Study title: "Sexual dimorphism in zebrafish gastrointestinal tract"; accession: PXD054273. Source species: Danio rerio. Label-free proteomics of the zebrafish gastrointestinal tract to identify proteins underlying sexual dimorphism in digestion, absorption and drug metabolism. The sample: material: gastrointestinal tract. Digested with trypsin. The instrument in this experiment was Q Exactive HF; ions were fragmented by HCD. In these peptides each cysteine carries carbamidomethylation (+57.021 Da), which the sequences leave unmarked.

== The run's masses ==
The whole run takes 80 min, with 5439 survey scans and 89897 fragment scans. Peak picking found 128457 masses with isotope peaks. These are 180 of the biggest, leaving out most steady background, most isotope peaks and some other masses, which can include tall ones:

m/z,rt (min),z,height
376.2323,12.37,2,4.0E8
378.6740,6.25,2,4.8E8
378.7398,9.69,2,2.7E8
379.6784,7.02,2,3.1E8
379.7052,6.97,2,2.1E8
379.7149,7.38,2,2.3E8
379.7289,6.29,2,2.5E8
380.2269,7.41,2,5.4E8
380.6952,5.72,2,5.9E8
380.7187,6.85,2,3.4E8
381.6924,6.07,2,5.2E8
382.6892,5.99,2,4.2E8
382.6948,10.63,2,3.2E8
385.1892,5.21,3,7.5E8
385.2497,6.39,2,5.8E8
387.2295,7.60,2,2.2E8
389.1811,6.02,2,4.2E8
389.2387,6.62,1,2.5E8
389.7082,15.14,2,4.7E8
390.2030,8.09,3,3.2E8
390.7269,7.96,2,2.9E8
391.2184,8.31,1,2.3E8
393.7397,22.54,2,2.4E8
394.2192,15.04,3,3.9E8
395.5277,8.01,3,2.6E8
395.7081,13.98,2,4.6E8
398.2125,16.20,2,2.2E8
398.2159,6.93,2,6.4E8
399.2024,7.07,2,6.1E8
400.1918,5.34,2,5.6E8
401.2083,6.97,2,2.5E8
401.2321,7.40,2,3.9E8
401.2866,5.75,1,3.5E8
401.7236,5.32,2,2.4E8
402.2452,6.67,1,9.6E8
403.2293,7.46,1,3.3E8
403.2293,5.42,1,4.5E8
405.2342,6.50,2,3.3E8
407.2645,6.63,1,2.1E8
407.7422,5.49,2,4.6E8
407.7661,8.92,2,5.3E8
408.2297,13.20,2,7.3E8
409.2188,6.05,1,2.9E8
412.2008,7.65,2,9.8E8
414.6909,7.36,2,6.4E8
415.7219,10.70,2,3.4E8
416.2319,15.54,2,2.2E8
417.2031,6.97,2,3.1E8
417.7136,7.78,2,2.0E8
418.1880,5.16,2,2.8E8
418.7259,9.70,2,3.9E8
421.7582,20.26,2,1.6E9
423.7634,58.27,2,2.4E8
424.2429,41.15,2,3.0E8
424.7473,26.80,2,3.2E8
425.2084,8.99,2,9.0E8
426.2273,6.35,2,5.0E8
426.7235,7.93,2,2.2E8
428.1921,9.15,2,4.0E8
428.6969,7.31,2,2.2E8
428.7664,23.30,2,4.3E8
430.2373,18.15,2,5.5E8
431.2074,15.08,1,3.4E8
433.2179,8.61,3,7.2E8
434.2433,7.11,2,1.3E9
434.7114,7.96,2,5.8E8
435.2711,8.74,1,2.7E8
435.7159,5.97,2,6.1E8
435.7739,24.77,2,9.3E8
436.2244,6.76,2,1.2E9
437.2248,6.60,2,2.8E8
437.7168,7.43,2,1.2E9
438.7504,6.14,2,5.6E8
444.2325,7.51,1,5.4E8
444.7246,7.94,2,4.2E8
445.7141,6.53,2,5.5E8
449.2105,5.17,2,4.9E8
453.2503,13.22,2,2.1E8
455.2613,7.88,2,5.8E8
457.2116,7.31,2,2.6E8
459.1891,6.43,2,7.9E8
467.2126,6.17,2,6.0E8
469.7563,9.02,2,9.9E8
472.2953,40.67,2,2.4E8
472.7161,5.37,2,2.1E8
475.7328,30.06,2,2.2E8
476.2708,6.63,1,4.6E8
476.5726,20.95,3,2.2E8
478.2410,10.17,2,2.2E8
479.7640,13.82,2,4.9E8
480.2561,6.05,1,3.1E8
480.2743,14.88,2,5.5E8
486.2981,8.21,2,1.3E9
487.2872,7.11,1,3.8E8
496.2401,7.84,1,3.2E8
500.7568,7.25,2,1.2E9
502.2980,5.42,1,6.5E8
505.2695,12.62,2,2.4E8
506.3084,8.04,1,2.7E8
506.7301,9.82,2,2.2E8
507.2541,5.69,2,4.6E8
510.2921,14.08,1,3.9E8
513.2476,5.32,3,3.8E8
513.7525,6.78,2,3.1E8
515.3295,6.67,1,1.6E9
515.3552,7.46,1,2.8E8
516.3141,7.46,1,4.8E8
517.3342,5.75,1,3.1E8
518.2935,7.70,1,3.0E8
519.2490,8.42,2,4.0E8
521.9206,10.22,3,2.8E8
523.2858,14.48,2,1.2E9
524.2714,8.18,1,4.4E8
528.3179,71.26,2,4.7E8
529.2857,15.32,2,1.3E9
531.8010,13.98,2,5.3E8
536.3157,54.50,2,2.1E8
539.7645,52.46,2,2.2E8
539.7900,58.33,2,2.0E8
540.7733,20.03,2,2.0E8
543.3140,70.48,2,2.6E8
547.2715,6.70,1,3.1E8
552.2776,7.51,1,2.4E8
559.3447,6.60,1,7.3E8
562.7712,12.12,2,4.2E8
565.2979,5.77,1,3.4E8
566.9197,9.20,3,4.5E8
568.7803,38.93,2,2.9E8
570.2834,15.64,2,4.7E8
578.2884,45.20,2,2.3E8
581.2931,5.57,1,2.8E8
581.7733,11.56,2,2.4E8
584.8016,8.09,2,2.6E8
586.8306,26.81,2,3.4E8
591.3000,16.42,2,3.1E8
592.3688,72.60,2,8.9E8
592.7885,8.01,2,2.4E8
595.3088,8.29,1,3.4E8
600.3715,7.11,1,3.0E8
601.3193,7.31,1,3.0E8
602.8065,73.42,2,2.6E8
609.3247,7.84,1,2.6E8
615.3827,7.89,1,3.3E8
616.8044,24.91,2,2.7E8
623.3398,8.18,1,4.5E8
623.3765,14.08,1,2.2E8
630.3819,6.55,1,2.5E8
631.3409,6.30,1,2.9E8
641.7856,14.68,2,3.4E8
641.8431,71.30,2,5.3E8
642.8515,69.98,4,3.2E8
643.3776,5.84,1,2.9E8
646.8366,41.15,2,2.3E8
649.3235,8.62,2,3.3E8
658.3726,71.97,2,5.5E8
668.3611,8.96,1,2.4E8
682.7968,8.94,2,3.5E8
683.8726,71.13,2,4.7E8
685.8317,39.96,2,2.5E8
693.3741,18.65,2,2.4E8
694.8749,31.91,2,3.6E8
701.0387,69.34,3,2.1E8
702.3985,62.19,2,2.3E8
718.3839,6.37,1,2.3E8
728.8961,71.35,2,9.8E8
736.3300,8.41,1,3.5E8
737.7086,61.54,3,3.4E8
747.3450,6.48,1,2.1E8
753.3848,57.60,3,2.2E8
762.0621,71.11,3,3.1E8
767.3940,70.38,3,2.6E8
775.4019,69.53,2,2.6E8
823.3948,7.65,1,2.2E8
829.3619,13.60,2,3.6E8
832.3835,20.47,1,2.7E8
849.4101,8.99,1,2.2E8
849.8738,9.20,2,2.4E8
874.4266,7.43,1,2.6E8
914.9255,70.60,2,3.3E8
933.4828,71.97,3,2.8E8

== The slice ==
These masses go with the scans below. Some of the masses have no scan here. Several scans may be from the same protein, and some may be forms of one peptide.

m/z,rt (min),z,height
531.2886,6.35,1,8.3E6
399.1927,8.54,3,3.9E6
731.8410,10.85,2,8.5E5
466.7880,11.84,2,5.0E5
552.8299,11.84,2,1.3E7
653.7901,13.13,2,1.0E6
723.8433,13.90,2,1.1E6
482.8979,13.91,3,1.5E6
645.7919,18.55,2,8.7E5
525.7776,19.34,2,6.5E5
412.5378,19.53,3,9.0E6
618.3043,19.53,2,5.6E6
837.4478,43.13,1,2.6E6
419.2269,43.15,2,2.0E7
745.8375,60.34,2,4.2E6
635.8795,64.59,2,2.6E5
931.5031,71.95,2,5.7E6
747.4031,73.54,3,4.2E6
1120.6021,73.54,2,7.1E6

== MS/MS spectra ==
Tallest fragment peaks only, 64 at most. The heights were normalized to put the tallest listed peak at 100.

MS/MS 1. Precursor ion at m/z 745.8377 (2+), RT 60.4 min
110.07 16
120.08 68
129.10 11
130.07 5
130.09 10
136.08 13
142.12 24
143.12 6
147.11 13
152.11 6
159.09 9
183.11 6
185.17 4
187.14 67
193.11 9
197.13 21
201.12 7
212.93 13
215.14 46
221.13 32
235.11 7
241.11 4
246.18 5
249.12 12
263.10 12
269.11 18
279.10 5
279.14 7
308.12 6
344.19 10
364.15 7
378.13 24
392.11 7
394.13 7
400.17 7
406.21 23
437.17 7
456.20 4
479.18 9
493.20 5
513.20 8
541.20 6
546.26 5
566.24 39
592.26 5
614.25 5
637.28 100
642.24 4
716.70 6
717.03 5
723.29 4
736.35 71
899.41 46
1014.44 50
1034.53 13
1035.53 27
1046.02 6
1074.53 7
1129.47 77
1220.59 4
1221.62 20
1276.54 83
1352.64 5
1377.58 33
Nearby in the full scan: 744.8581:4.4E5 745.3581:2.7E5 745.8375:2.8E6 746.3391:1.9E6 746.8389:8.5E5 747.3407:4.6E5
Fragment ions: y1 +K = 147.11, y2 +V = 246.18, y3 +C = 406.21, y4 +C = 566.24, y5 +A = 637.28, y6 +V = 736.35, y7 +Y = 899.41, y8 +D = 1014.44, y9 +D = 1129.47, y10 +F = 1276.54, y11 +T = 1377.58, b2 +IT = 215.14, b5 +FDD = 592.26, y1-H2O = 129.10, y1-NH3 = 130.09, b2-H2O = 197.13, b3-H2O = 344.19, a2 = 187.14, internal TF-CO = 221.13, internal FD-CO = 235.11, internal TF = 249.12, internal FD = 263.10, internal DY = 279.10, internal TFD = 364.15, internal FDD = 378.13, internal ACC = 392.11, internal DDY = 394.13, internal TFDD = 479.18, internal DDYV = 493.20, internal FDDY = 541.20, imm. F = 120.08, imm. Y = 136.08
Suggested sequence: ITFDDYVACCVK
Reliability: near certain
Protein: Sorcin (sri, F1R4I7)

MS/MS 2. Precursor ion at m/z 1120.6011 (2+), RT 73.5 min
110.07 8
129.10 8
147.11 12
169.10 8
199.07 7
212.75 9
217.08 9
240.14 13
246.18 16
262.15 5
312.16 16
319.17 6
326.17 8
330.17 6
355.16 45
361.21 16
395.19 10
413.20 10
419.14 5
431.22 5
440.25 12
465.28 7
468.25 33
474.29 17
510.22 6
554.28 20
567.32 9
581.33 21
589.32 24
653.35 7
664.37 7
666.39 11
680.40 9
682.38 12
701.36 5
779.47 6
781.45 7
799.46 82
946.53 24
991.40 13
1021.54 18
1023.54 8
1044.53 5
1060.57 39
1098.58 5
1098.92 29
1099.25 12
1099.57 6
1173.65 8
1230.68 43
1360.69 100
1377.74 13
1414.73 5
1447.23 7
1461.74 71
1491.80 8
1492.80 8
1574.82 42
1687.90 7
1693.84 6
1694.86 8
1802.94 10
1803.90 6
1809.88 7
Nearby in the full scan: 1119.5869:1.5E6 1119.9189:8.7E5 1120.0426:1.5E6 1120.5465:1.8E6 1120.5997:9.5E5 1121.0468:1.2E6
Fragment ions: y3 +SGR = 319.17, y9 = 1021.54, y12 +PNQ = 1360.69, y13 +T = 1461.74, y14 +I = 1574.82, y15 +I = 1687.90, y16 +D = 1802.94, b7 = 666.39, b8 +I = 779.47, internal PAA = 240.14, internal PAAD = 355.16, internal PAADI = 468.25, internal PAADII = 581.33
Suggested sequence: VVPAADIITPNQFEAELLSGR
Reliability: very likely
Protein: Pyridoxal kinase (pdxka, A0A8M9QJU9)
Probably co-isolated: ESLTDSDNFGINFPIDLDVK/2 at m/z 1120.05, with y1 = 147.11, b2 = 217.08, y2 = 246.18, b3 = 330.17, y3 = 361.21, b4 = 431.22, y4 = 474.29, y5 = 589.32, y7 = 799.46, y8 = 946.53, y9 = 1060.57, y10 = 1173.65, y11 = 1230.68, y12 = 1377.74

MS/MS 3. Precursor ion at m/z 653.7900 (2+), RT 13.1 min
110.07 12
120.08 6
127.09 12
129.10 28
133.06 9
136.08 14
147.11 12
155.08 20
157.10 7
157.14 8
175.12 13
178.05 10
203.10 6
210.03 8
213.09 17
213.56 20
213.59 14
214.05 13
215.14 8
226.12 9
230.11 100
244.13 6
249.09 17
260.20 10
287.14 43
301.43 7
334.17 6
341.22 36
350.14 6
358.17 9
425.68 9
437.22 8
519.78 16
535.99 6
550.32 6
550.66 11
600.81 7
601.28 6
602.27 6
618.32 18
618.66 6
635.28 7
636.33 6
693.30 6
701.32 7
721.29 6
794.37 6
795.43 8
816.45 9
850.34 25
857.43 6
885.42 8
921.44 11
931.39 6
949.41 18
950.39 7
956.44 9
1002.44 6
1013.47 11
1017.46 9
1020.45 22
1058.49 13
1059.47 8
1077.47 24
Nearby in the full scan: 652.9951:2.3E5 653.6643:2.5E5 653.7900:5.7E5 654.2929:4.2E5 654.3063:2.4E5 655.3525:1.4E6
Fragment ions: y1 +N = 133.06, y2 +P = 230.11, y3 +G = 287.14, y4 +A = 358.17, y10 = 1058.49, b2 +TM[Oxidation] = 249.09, b3 +T = 350.14, b6 +YAH = 721.29, b7 +E = 850.34, b7^2+ = 425.68, b8 +V = 949.41, b9 +A = 1020.45, b10 +G = 1077.47, y2-NH3 = 213.09, b8-CH4SO = 885.42, b9-H2O = 1002.44, b10-CH4SO = 1013.47, b10-H2O = 1059.47, a6 = 693.30, internal GP-CO = 127.09, internal GP = 155.08, internal AGP = 226.12, internal AHEV = 437.22, imm. H = 110.07, imm. Y = 136.08
Suggested sequence: TM[Oxidation]TYAHEVAGPN
Reliability: near certain
Protein: Pyridoxal kinase (pdxka, A0A8M9QJU9)

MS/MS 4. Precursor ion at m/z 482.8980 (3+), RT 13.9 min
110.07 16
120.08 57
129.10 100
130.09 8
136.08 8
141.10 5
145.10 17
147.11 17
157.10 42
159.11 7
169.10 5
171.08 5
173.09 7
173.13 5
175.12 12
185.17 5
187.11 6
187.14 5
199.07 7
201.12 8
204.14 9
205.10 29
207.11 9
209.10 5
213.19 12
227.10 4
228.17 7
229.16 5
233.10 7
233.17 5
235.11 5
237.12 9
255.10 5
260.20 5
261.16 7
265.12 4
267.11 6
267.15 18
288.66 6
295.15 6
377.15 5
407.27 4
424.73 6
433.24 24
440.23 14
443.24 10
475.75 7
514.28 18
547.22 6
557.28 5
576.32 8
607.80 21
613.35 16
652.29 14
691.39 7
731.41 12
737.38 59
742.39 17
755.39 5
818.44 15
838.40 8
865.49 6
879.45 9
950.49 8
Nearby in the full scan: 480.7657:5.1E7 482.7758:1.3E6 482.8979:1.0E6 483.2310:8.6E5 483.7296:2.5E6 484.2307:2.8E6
Fragment ions: y1 +R = 175.12, y4 +GPN = 443.24, y5 +A = 514.28, y6 +V = 613.35, y7 +E = 742.39, y8 +H = 879.45, y8^2+ = 440.23, y9 +A = 950.49, y9^2+ = 475.75, y10^2+ +Y = 557.28, y11^2+ +T = 607.80, b2 +TM = 233.10, a2 = 205.10, imm. H = 110.07, imm. Y = 136.08
Suggested sequence: TMTYAHEVAGPNR
Reliability: near certain
Protein: Pyridoxal kinase (pdxka, A0A8M9QJU9)

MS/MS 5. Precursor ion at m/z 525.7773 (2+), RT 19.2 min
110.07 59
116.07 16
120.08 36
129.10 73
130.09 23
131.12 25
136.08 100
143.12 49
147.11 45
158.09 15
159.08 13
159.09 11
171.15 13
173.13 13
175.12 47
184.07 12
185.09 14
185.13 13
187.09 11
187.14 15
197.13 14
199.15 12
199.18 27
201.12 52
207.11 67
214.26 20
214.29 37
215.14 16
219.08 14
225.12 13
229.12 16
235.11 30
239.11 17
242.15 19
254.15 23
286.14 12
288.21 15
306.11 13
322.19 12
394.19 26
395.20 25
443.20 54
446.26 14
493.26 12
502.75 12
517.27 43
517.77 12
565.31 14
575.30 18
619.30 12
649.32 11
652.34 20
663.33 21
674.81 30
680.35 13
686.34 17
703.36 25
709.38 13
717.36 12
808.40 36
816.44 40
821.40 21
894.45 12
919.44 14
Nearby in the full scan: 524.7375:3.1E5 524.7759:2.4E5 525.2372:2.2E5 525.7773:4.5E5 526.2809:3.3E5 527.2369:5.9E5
Fragment ions: y1 +K = 147.11, y4 +AVE = 446.26, y5 +E = 575.30, y6 +Q = 703.36, y7 +L = 816.44, b2 +AY = 235.11, y1-H2O = 129.10, y1-NH3 = 130.09, y6-NH3 = 686.34, a2 = 207.11, precursor-NH3^2+ = 517.27, imm. Y = 136.08
Suggested sequence: AYLQEAVEK
Reliability: near certain
Protein: Cholesteryl ester transfer protein (cetp, Q5U3E2)

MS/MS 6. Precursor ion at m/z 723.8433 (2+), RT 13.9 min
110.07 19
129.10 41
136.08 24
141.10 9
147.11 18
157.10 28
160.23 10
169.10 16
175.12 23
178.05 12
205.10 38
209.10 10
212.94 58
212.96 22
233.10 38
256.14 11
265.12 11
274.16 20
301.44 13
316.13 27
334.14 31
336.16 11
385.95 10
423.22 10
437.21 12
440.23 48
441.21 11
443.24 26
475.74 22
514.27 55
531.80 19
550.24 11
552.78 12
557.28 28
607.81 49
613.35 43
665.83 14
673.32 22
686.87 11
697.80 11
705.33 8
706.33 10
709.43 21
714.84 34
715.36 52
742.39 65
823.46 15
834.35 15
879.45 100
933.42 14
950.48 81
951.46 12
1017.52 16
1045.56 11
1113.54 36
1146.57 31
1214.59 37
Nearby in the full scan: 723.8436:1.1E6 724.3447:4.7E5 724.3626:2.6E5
The same neutral mass as scan 4, in a different charge state and at about the same time. Shared peaks include scan 4's y6, y7, y8, y8^2+, y9, y9^2+, y10^2+ and y11^2+.
Fragment ions: y1 +R = 175.12, y4 +GPN = 443.24, y5 +A = 514.27, y6 +V = 613.35, y7 +E = 742.39, y8 +H = 879.45, y8^2+ = 440.23, y9 +A = 950.48, y9^2+ = 475.74, y10 +Y = 1113.54, y10^2+ = 557.28, y11 +T = 1214.59, y11^2+ = 607.81, y12^2+ +M = 673.32, b2 +TM = 233.10, b3 +T = 334.14, b7 = 834.35, b8 +V = 933.42, b3-H2O = 316.13, b5-H2O = 550.24, a2 = 205.10, precursor-H2O^2+ = 714.84, internal AH = 209.10, internal TY = 265.12, internal TYA = 336.16, imm. H = 110.07, imm. Y = 136.08
Suggested sequence: TMTYAHEVAGPNR
Reliability: near certain
Protein: Pyridoxal kinase (pdxka, A0A8M9QJU9)

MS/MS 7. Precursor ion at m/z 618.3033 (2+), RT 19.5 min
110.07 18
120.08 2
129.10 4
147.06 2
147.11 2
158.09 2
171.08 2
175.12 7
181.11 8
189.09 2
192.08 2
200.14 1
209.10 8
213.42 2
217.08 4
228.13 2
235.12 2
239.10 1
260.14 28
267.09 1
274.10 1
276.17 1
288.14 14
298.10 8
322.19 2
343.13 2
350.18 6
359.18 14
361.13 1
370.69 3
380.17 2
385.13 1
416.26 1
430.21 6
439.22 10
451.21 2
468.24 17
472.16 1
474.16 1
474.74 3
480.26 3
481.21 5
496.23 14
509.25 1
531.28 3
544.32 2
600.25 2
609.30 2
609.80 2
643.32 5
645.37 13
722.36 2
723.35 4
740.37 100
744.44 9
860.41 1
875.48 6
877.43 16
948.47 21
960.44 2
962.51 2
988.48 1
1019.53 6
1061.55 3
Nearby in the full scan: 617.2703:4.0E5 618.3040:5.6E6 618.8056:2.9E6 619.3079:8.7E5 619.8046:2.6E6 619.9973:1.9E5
Fragment ions: y1 +R = 175.12, y3 +QI = 416.26, y4 +Q = 544.32, y5 +T = 645.37, y6 +V = 744.44, y7 +M = 875.48, y8 +S = 962.51, y9 +G = 1019.53, b2 +TD = 217.08, b3 +G = 274.10, b4 +S = 361.13, y1-NH3 = 158.09, b4-H2O = 343.13, b5-H2O = 474.16, a2 = 189.09, precursor-H2O^2+ = 609.30, precursor-NH3^2+ = 609.80
Suggested sequence: TDGSMVTQQIR
Reliability: near certain
Protein: Pyridoxal kinase (pdxka, A0A8M9QJU9)

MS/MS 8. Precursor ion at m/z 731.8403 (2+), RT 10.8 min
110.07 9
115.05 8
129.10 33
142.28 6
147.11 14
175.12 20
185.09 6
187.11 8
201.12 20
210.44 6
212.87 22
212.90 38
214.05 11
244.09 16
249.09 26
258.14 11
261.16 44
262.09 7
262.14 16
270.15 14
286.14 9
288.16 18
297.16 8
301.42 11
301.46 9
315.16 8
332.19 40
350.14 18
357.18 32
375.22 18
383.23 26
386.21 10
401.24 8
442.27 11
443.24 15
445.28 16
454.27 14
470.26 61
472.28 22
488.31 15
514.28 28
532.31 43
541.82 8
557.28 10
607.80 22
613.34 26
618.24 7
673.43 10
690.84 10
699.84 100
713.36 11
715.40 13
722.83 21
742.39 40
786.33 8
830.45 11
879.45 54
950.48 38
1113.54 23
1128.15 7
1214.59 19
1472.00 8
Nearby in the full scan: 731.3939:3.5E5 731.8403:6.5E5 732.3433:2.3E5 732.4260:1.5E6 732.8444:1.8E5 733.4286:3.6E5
Against scan 4, the neutral mass is about 15.99 Da heavier. Recurring here: scan 4's y4, y5, y6, y7, y8, y9, y10^2+ and y11^2+. Shifted by that mass: scan 4's b2 to 249.09.
Fragment ions: y1 +R = 175.12, y3 +PN = 386.21, y4 +G = 443.24, y5 +A = 514.28, y6 +V = 613.34, y7 +E = 742.39, y8 +H = 879.45, y9 +A = 950.48, y10 +Y = 1113.54, y10^2+ = 557.28, y11 +T = 1214.59, y11^2+ = 607.80, b2 +TM[Oxidation] = 249.09, b3 +T = 350.14, b2-CH4SO = 185.09, b3-CH4SO = 286.14, precursor-CH4SO^2+ = 699.84, precursor-H2O^2+ = 722.83, internal EVAG = 357.18, imm. H = 110.07
Suggested sequence: TM[Oxidation]TYAHEVAGPNR
Reliability: near certain
Protein: Pyridoxal kinase (pdxka, A0A8M9QJU9)

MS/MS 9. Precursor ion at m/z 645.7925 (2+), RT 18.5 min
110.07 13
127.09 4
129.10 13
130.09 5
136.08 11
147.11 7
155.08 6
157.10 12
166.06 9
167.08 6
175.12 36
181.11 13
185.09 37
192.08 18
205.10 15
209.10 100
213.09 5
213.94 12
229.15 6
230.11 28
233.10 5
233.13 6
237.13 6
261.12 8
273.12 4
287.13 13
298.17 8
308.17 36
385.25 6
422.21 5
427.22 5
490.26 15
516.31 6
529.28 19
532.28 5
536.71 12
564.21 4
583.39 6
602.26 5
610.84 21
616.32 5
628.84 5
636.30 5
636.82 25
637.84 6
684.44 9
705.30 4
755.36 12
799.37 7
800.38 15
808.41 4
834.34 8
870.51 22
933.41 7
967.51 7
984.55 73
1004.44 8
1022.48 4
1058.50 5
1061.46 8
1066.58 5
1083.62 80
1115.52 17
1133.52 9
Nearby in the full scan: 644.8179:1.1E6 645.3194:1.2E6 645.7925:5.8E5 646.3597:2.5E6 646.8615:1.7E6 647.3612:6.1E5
Relative to scan 3, this peptide measures about 15.99 Da lighter. Shared peaks include scan 3's y2, y3 and y10. Shifted by that mass: scan 3's b2 to 233.10, b6 to 705.30, b7 to 834.34, b8 to 933.41, b9 to 1004.44.
Fragment ions: y2 +PN = 230.11, y3 +G = 287.13, y10 = 1058.50, b2 +TM = 233.10, b6 = 705.30, b7 +E = 834.34, b8 +V = 933.41, b9 +A = 1004.44, b10 +G = 1061.46, y2-NH3 = 213.09, a2 = 205.10, imm. H = 110.07, imm. Y = 136.08
Suggested sequence: TMTYAHEVAGPN
Reliability: likely
Protein: Pyridoxal kinase (pdxka, A0A8M9QJU9), if the peptide is right

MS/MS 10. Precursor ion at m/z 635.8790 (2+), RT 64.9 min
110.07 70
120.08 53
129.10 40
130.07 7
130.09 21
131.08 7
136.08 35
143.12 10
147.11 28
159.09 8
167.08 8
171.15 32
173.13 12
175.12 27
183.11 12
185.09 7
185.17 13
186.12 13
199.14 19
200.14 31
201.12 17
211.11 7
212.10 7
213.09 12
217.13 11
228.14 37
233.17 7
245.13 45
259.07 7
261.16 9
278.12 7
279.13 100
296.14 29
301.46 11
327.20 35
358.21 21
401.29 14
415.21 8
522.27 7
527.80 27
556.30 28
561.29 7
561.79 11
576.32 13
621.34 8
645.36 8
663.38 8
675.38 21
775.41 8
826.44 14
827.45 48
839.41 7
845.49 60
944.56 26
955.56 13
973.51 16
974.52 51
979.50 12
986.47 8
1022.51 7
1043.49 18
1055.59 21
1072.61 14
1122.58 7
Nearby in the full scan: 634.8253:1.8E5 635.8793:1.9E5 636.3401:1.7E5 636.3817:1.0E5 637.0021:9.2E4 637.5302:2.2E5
Fragment ions: y1 +K = 147.11, y5 = 576.32, y6 +V = 675.38, y8 +GI = 845.49, y9 +V = 944.56, y10 +Q = 1072.61, b2 +VV = 199.14, b3 +Q = 327.20, y1-H2O = 129.10, y1-NH3 = 130.09, y10-NH3 = 1055.59, y10-H2O^2+ = 527.80, a2 = 171.15, imm. W = 159.09
Suggested sequence: VVQVGIVSWGVK
Reliability: near certain
Protein: C3/C5 convertase (cfbl, A2VD28)

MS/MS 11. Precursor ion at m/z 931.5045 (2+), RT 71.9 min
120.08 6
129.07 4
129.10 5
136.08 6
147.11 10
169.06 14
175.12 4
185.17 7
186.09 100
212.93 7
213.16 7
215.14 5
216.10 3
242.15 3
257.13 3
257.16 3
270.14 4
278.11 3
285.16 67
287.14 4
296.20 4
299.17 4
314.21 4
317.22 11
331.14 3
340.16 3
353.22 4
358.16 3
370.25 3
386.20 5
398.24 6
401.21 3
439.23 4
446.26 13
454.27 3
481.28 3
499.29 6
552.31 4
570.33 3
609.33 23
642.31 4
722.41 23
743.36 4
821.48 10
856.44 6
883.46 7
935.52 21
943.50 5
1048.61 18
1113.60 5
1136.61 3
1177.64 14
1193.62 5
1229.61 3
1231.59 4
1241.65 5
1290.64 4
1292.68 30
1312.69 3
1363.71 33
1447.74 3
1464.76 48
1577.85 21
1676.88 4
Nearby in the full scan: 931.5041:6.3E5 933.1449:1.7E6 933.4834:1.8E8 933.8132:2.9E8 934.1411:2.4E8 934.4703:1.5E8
Fragment ions: y1 +K = 147.11, y3 +GI = 317.22, y4 +E = 446.26, y5 +Y = 609.33, y6 +L = 722.41, y7 +V = 821.48, y8 +N = 935.52, y9 +L = 1048.61, y10 +E = 1177.64, y11 +D = 1292.68, y12 +A = 1363.71, y13 +T = 1464.76, y14 +L = 1577.85, b2 +GQ = 186.09, b3 +V = 285.16, b4 +L = 398.24, b5 +T = 499.29, b6 +A = 570.33, y1-H2O = 129.10, y13-NH3 = 1447.74, b2-NH3 = 169.06, b5-H2O = 481.28, b6-H2O = 552.31, a3 = 257.16, a4 = 370.25, internal VL-CO = 185.17, internal VL = 213.16, internal LT = 215.14, internal VLT-H2O = 296.20, internal VLT = 314.21, internal LTAD = 401.21, imm. Y = 136.08
Suggested sequence: GQVLTADELNVLYEGIK
Reliability: very likely
Protein: Pyridoxal kinase (pdxka, A0A8M9QJU9)

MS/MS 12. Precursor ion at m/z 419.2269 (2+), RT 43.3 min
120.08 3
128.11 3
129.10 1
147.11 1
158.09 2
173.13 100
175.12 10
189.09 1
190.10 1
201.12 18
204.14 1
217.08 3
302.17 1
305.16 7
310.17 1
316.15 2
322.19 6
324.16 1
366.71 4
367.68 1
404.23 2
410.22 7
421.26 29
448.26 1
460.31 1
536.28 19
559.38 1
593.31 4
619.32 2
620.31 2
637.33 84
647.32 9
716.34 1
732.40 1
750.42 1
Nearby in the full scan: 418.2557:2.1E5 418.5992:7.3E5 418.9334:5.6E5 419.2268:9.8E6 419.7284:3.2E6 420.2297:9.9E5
Fragment ions: y1 +R = 175.12, y2 +F = 322.19, y3 +V = 421.26, y4 +D = 536.28, y5 +T = 637.33, y6 +L = 750.42, b2 +SL = 201.12, b3 +T = 302.17, y1-NH3 = 158.09, y2-NH3 = 305.16, y3-NH3 = 404.23, y5-H2O = 619.32, y5-NH3 = 620.31, y5-H2O^2+ = 310.17, y6-H2O = 732.40, y6-H2O^2+ = 366.71, a2 = 173.13, precursor-H2O^2+ = 410.22, internal TD-CO = 189.09, internal TD = 217.08, internal TDV = 316.15, imm. F = 120.08
Suggested sequence: SLTDVFR
Reliability: near certain
Protein: Sorcin (sri, F1R4I7)

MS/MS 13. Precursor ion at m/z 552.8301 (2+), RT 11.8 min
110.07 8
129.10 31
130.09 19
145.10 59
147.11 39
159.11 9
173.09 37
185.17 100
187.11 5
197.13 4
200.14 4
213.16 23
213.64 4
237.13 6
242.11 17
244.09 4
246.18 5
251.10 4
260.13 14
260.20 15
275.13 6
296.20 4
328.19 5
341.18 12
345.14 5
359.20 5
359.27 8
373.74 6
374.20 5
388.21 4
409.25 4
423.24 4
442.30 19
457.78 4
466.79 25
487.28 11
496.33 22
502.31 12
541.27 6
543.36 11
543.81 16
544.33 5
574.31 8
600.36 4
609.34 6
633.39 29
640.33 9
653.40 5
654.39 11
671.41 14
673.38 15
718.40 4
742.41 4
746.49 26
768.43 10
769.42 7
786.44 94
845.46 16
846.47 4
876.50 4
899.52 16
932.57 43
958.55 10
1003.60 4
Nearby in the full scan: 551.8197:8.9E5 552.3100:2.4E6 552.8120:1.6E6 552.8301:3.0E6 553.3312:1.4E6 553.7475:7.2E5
Fragment ions: y1 +K = 147.11, y2 +I = 260.20, y3 +V = 359.27, y4 +H = 496.33, y5 +H = 633.39, y6^2+ +L = 373.74, y8 +SV = 932.57, y8^2+ = 466.79, y9 +A = 1003.60, y9^2+ = 502.31, b2 +TA = 173.09, b3 +S = 260.13, b4 +V = 359.20, b6 +LH = 609.34, b8 +HV = 845.46, b8^2+ = 423.24, b9 +I = 958.55, y1-H2O = 129.10, y1-NH3 = 130.09, y8-H2O^2+ = 457.78, b3-H2O = 242.11, b4-H2O = 341.18, a2 = 145.10, internal SV-CO = 159.11, internal VL-CO = 185.17, internal SV = 187.11, internal VL = 213.16, internal HV = 237.13, internal HH = 275.13, internal HHV = 374.20, internal LHH = 388.21, internal VLHH = 487.28, imm. H = 110.07
Suggested sequence: TASVLHHVIK
Reliability: near certain
Protein: Pyridoxal kinase (pdxka, A0A8M9QJU9)

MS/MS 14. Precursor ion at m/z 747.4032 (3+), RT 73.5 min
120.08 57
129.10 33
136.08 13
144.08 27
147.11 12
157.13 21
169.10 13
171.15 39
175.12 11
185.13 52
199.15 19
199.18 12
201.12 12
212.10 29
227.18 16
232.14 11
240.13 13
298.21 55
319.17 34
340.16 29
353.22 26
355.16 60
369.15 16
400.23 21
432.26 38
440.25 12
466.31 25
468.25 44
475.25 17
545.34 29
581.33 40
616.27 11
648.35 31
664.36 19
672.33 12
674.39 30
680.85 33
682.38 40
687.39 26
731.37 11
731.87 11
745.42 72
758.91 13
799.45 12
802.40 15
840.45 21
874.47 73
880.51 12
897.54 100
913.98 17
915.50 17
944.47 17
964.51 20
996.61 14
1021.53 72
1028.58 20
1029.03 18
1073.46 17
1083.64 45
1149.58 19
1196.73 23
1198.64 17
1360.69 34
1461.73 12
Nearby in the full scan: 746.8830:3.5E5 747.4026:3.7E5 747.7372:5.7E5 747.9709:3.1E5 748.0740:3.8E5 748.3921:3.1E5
Same neutral mass as scan 2, at another charge and at about the same time. The peaks in common include that scan's y3, y9, y12 and y13.
Fragment ions: y1 +R = 175.12, y2 +G = 232.14, y3 +S = 319.17, y4 +L = 432.26, y5 +L = 545.34, y6 +E = 674.39, y7 +A = 745.42, y8 +E = 874.47, y9 +F = 1021.53, y10 +Q = 1149.58, y12 +PN = 1360.69, y12^2+ = 680.85, y13 +T = 1461.73, y13^2+ = 731.37, b2 +VV = 199.15, b9 = 880.51, y12-NH3^2+ = 672.33, a2 = 171.15, internal PAA = 240.13, internal PNQ = 340.16, internal PAAD = 355.16, internal PAADI = 468.25, internal PAADII = 581.33, internal PNQFE = 616.27, imm. F = 120.08, y13^2+ isotope = 731.87
Suggested sequence: VVPAADIITPNQFEAELLSGR
Reliability: near certain
Protein: Pyridoxal kinase (pdxka, A0A8M9QJU9)
Probably co-isolated: AILLSVPLLVVDNK/2 at m/z 747.47, with y1 = 147.11, b2 = 185.13, b3 = 298.21, y4 = 475.25, y8 = 897.54, y9 = 996.61, y10 = 1083.64, y11 = 1196.73

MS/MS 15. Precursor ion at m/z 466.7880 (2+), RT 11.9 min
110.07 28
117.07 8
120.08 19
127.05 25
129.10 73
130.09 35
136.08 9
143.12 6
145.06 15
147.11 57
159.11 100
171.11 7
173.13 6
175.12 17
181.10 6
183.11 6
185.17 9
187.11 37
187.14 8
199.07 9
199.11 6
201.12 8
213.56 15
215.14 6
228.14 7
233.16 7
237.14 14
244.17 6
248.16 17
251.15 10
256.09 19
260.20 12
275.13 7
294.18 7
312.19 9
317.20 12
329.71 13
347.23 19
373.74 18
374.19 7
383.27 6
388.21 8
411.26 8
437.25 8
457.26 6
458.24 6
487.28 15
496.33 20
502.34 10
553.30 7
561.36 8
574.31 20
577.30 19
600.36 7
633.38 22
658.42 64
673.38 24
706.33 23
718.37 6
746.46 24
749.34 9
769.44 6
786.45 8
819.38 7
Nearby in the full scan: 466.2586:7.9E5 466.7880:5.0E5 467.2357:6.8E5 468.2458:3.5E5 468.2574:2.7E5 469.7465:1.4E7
Compared with scan 13, this peptide measures about 172.08 Da lighter. The two peak together, so the shorter may have broken off the longer in the ion source. Shared peaks include scan 13's y1, y2, y4, y5 and y6^2+. Shifted by that mass: that scan's b4 to 187.11 (b2 here), b6 to 437.25 (b4 here), b8 to 673.38 (b6 here).
Fragment ions: y1 +K = 147.11, y2 +I = 260.20, y4 +HV = 496.33, y5 +H = 633.38, y5^2+ = 317.20, y6 +L = 746.46, y6^2+ = 373.74, b2 +SV = 187.11, b4 +LH = 437.25, b5 +H = 574.31, b6 +V = 673.38, y1-H2O = 129.10, y1-NH3 = 130.09, a2 = 159.11, internal HV = 237.14, internal LH = 251.15, internal HH = 275.13, internal HHV = 374.19, internal LHH = 388.21, internal VLHH = 487.28, imm. H = 110.07
Suggested sequence: SVLHHVIK
Reliability: near certain
Protein: Pyridoxal kinase (pdxka, A0A8M9QJU9)

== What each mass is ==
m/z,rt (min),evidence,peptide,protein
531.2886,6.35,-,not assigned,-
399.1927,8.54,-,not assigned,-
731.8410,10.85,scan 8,TM[Oxidation]TYAHEVAGPNR,pdxka
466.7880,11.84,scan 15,SVLHHVIK,pdxka
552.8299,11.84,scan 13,TASVLHHVIK,pdxka
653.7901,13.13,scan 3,TM[Oxidation]TYAHEVAGPN,pdxka
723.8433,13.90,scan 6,TMTYAHEVAGPNR,pdxka
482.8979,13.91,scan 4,TMTYAHEVAGPNR,pdxka
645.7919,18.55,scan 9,TMTYAHEVAGPN (uncertain),"pdxka, if the peptide is right"
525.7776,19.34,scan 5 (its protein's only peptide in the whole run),AYLQEAVEK,cetp (rests on one peptide)
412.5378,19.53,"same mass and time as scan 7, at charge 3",TDGSMVTQQIR,pdxka
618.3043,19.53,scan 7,TDGSMVTQQIR,pdxka
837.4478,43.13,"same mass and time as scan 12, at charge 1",SLTDVFR,sri
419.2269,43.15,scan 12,SLTDVFR,sri
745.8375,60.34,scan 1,ITFDDYVACCVK,sri
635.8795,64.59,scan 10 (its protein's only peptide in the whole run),VVQVGIVSWGVK,cfbl (rests on one peptide)
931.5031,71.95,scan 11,GQVLTADELNVLYEGIK,pdxka
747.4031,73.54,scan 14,VVPAADIITPNQFEAELLSGR,pdxka
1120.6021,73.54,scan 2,VVPAADIITPNQFEAELLSGR,pdxka

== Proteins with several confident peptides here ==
- Scans 1 and 12: 2 peptides of Sorcin (sri, F1R4I7). These scans cover residues 146-157 and 160-166 of its 190 residues.
- Scans 2, 3, 4, 6, 7, 8, 11, 13, 14 and 15: 7 peptides of Pyridoxal kinase (pdxka, A0A8M9QJU9). These scans cover residues 52-68, 134-154, 204-214, 252-261 and 263-275 of its 340 residues. Scan 9 may belong here too.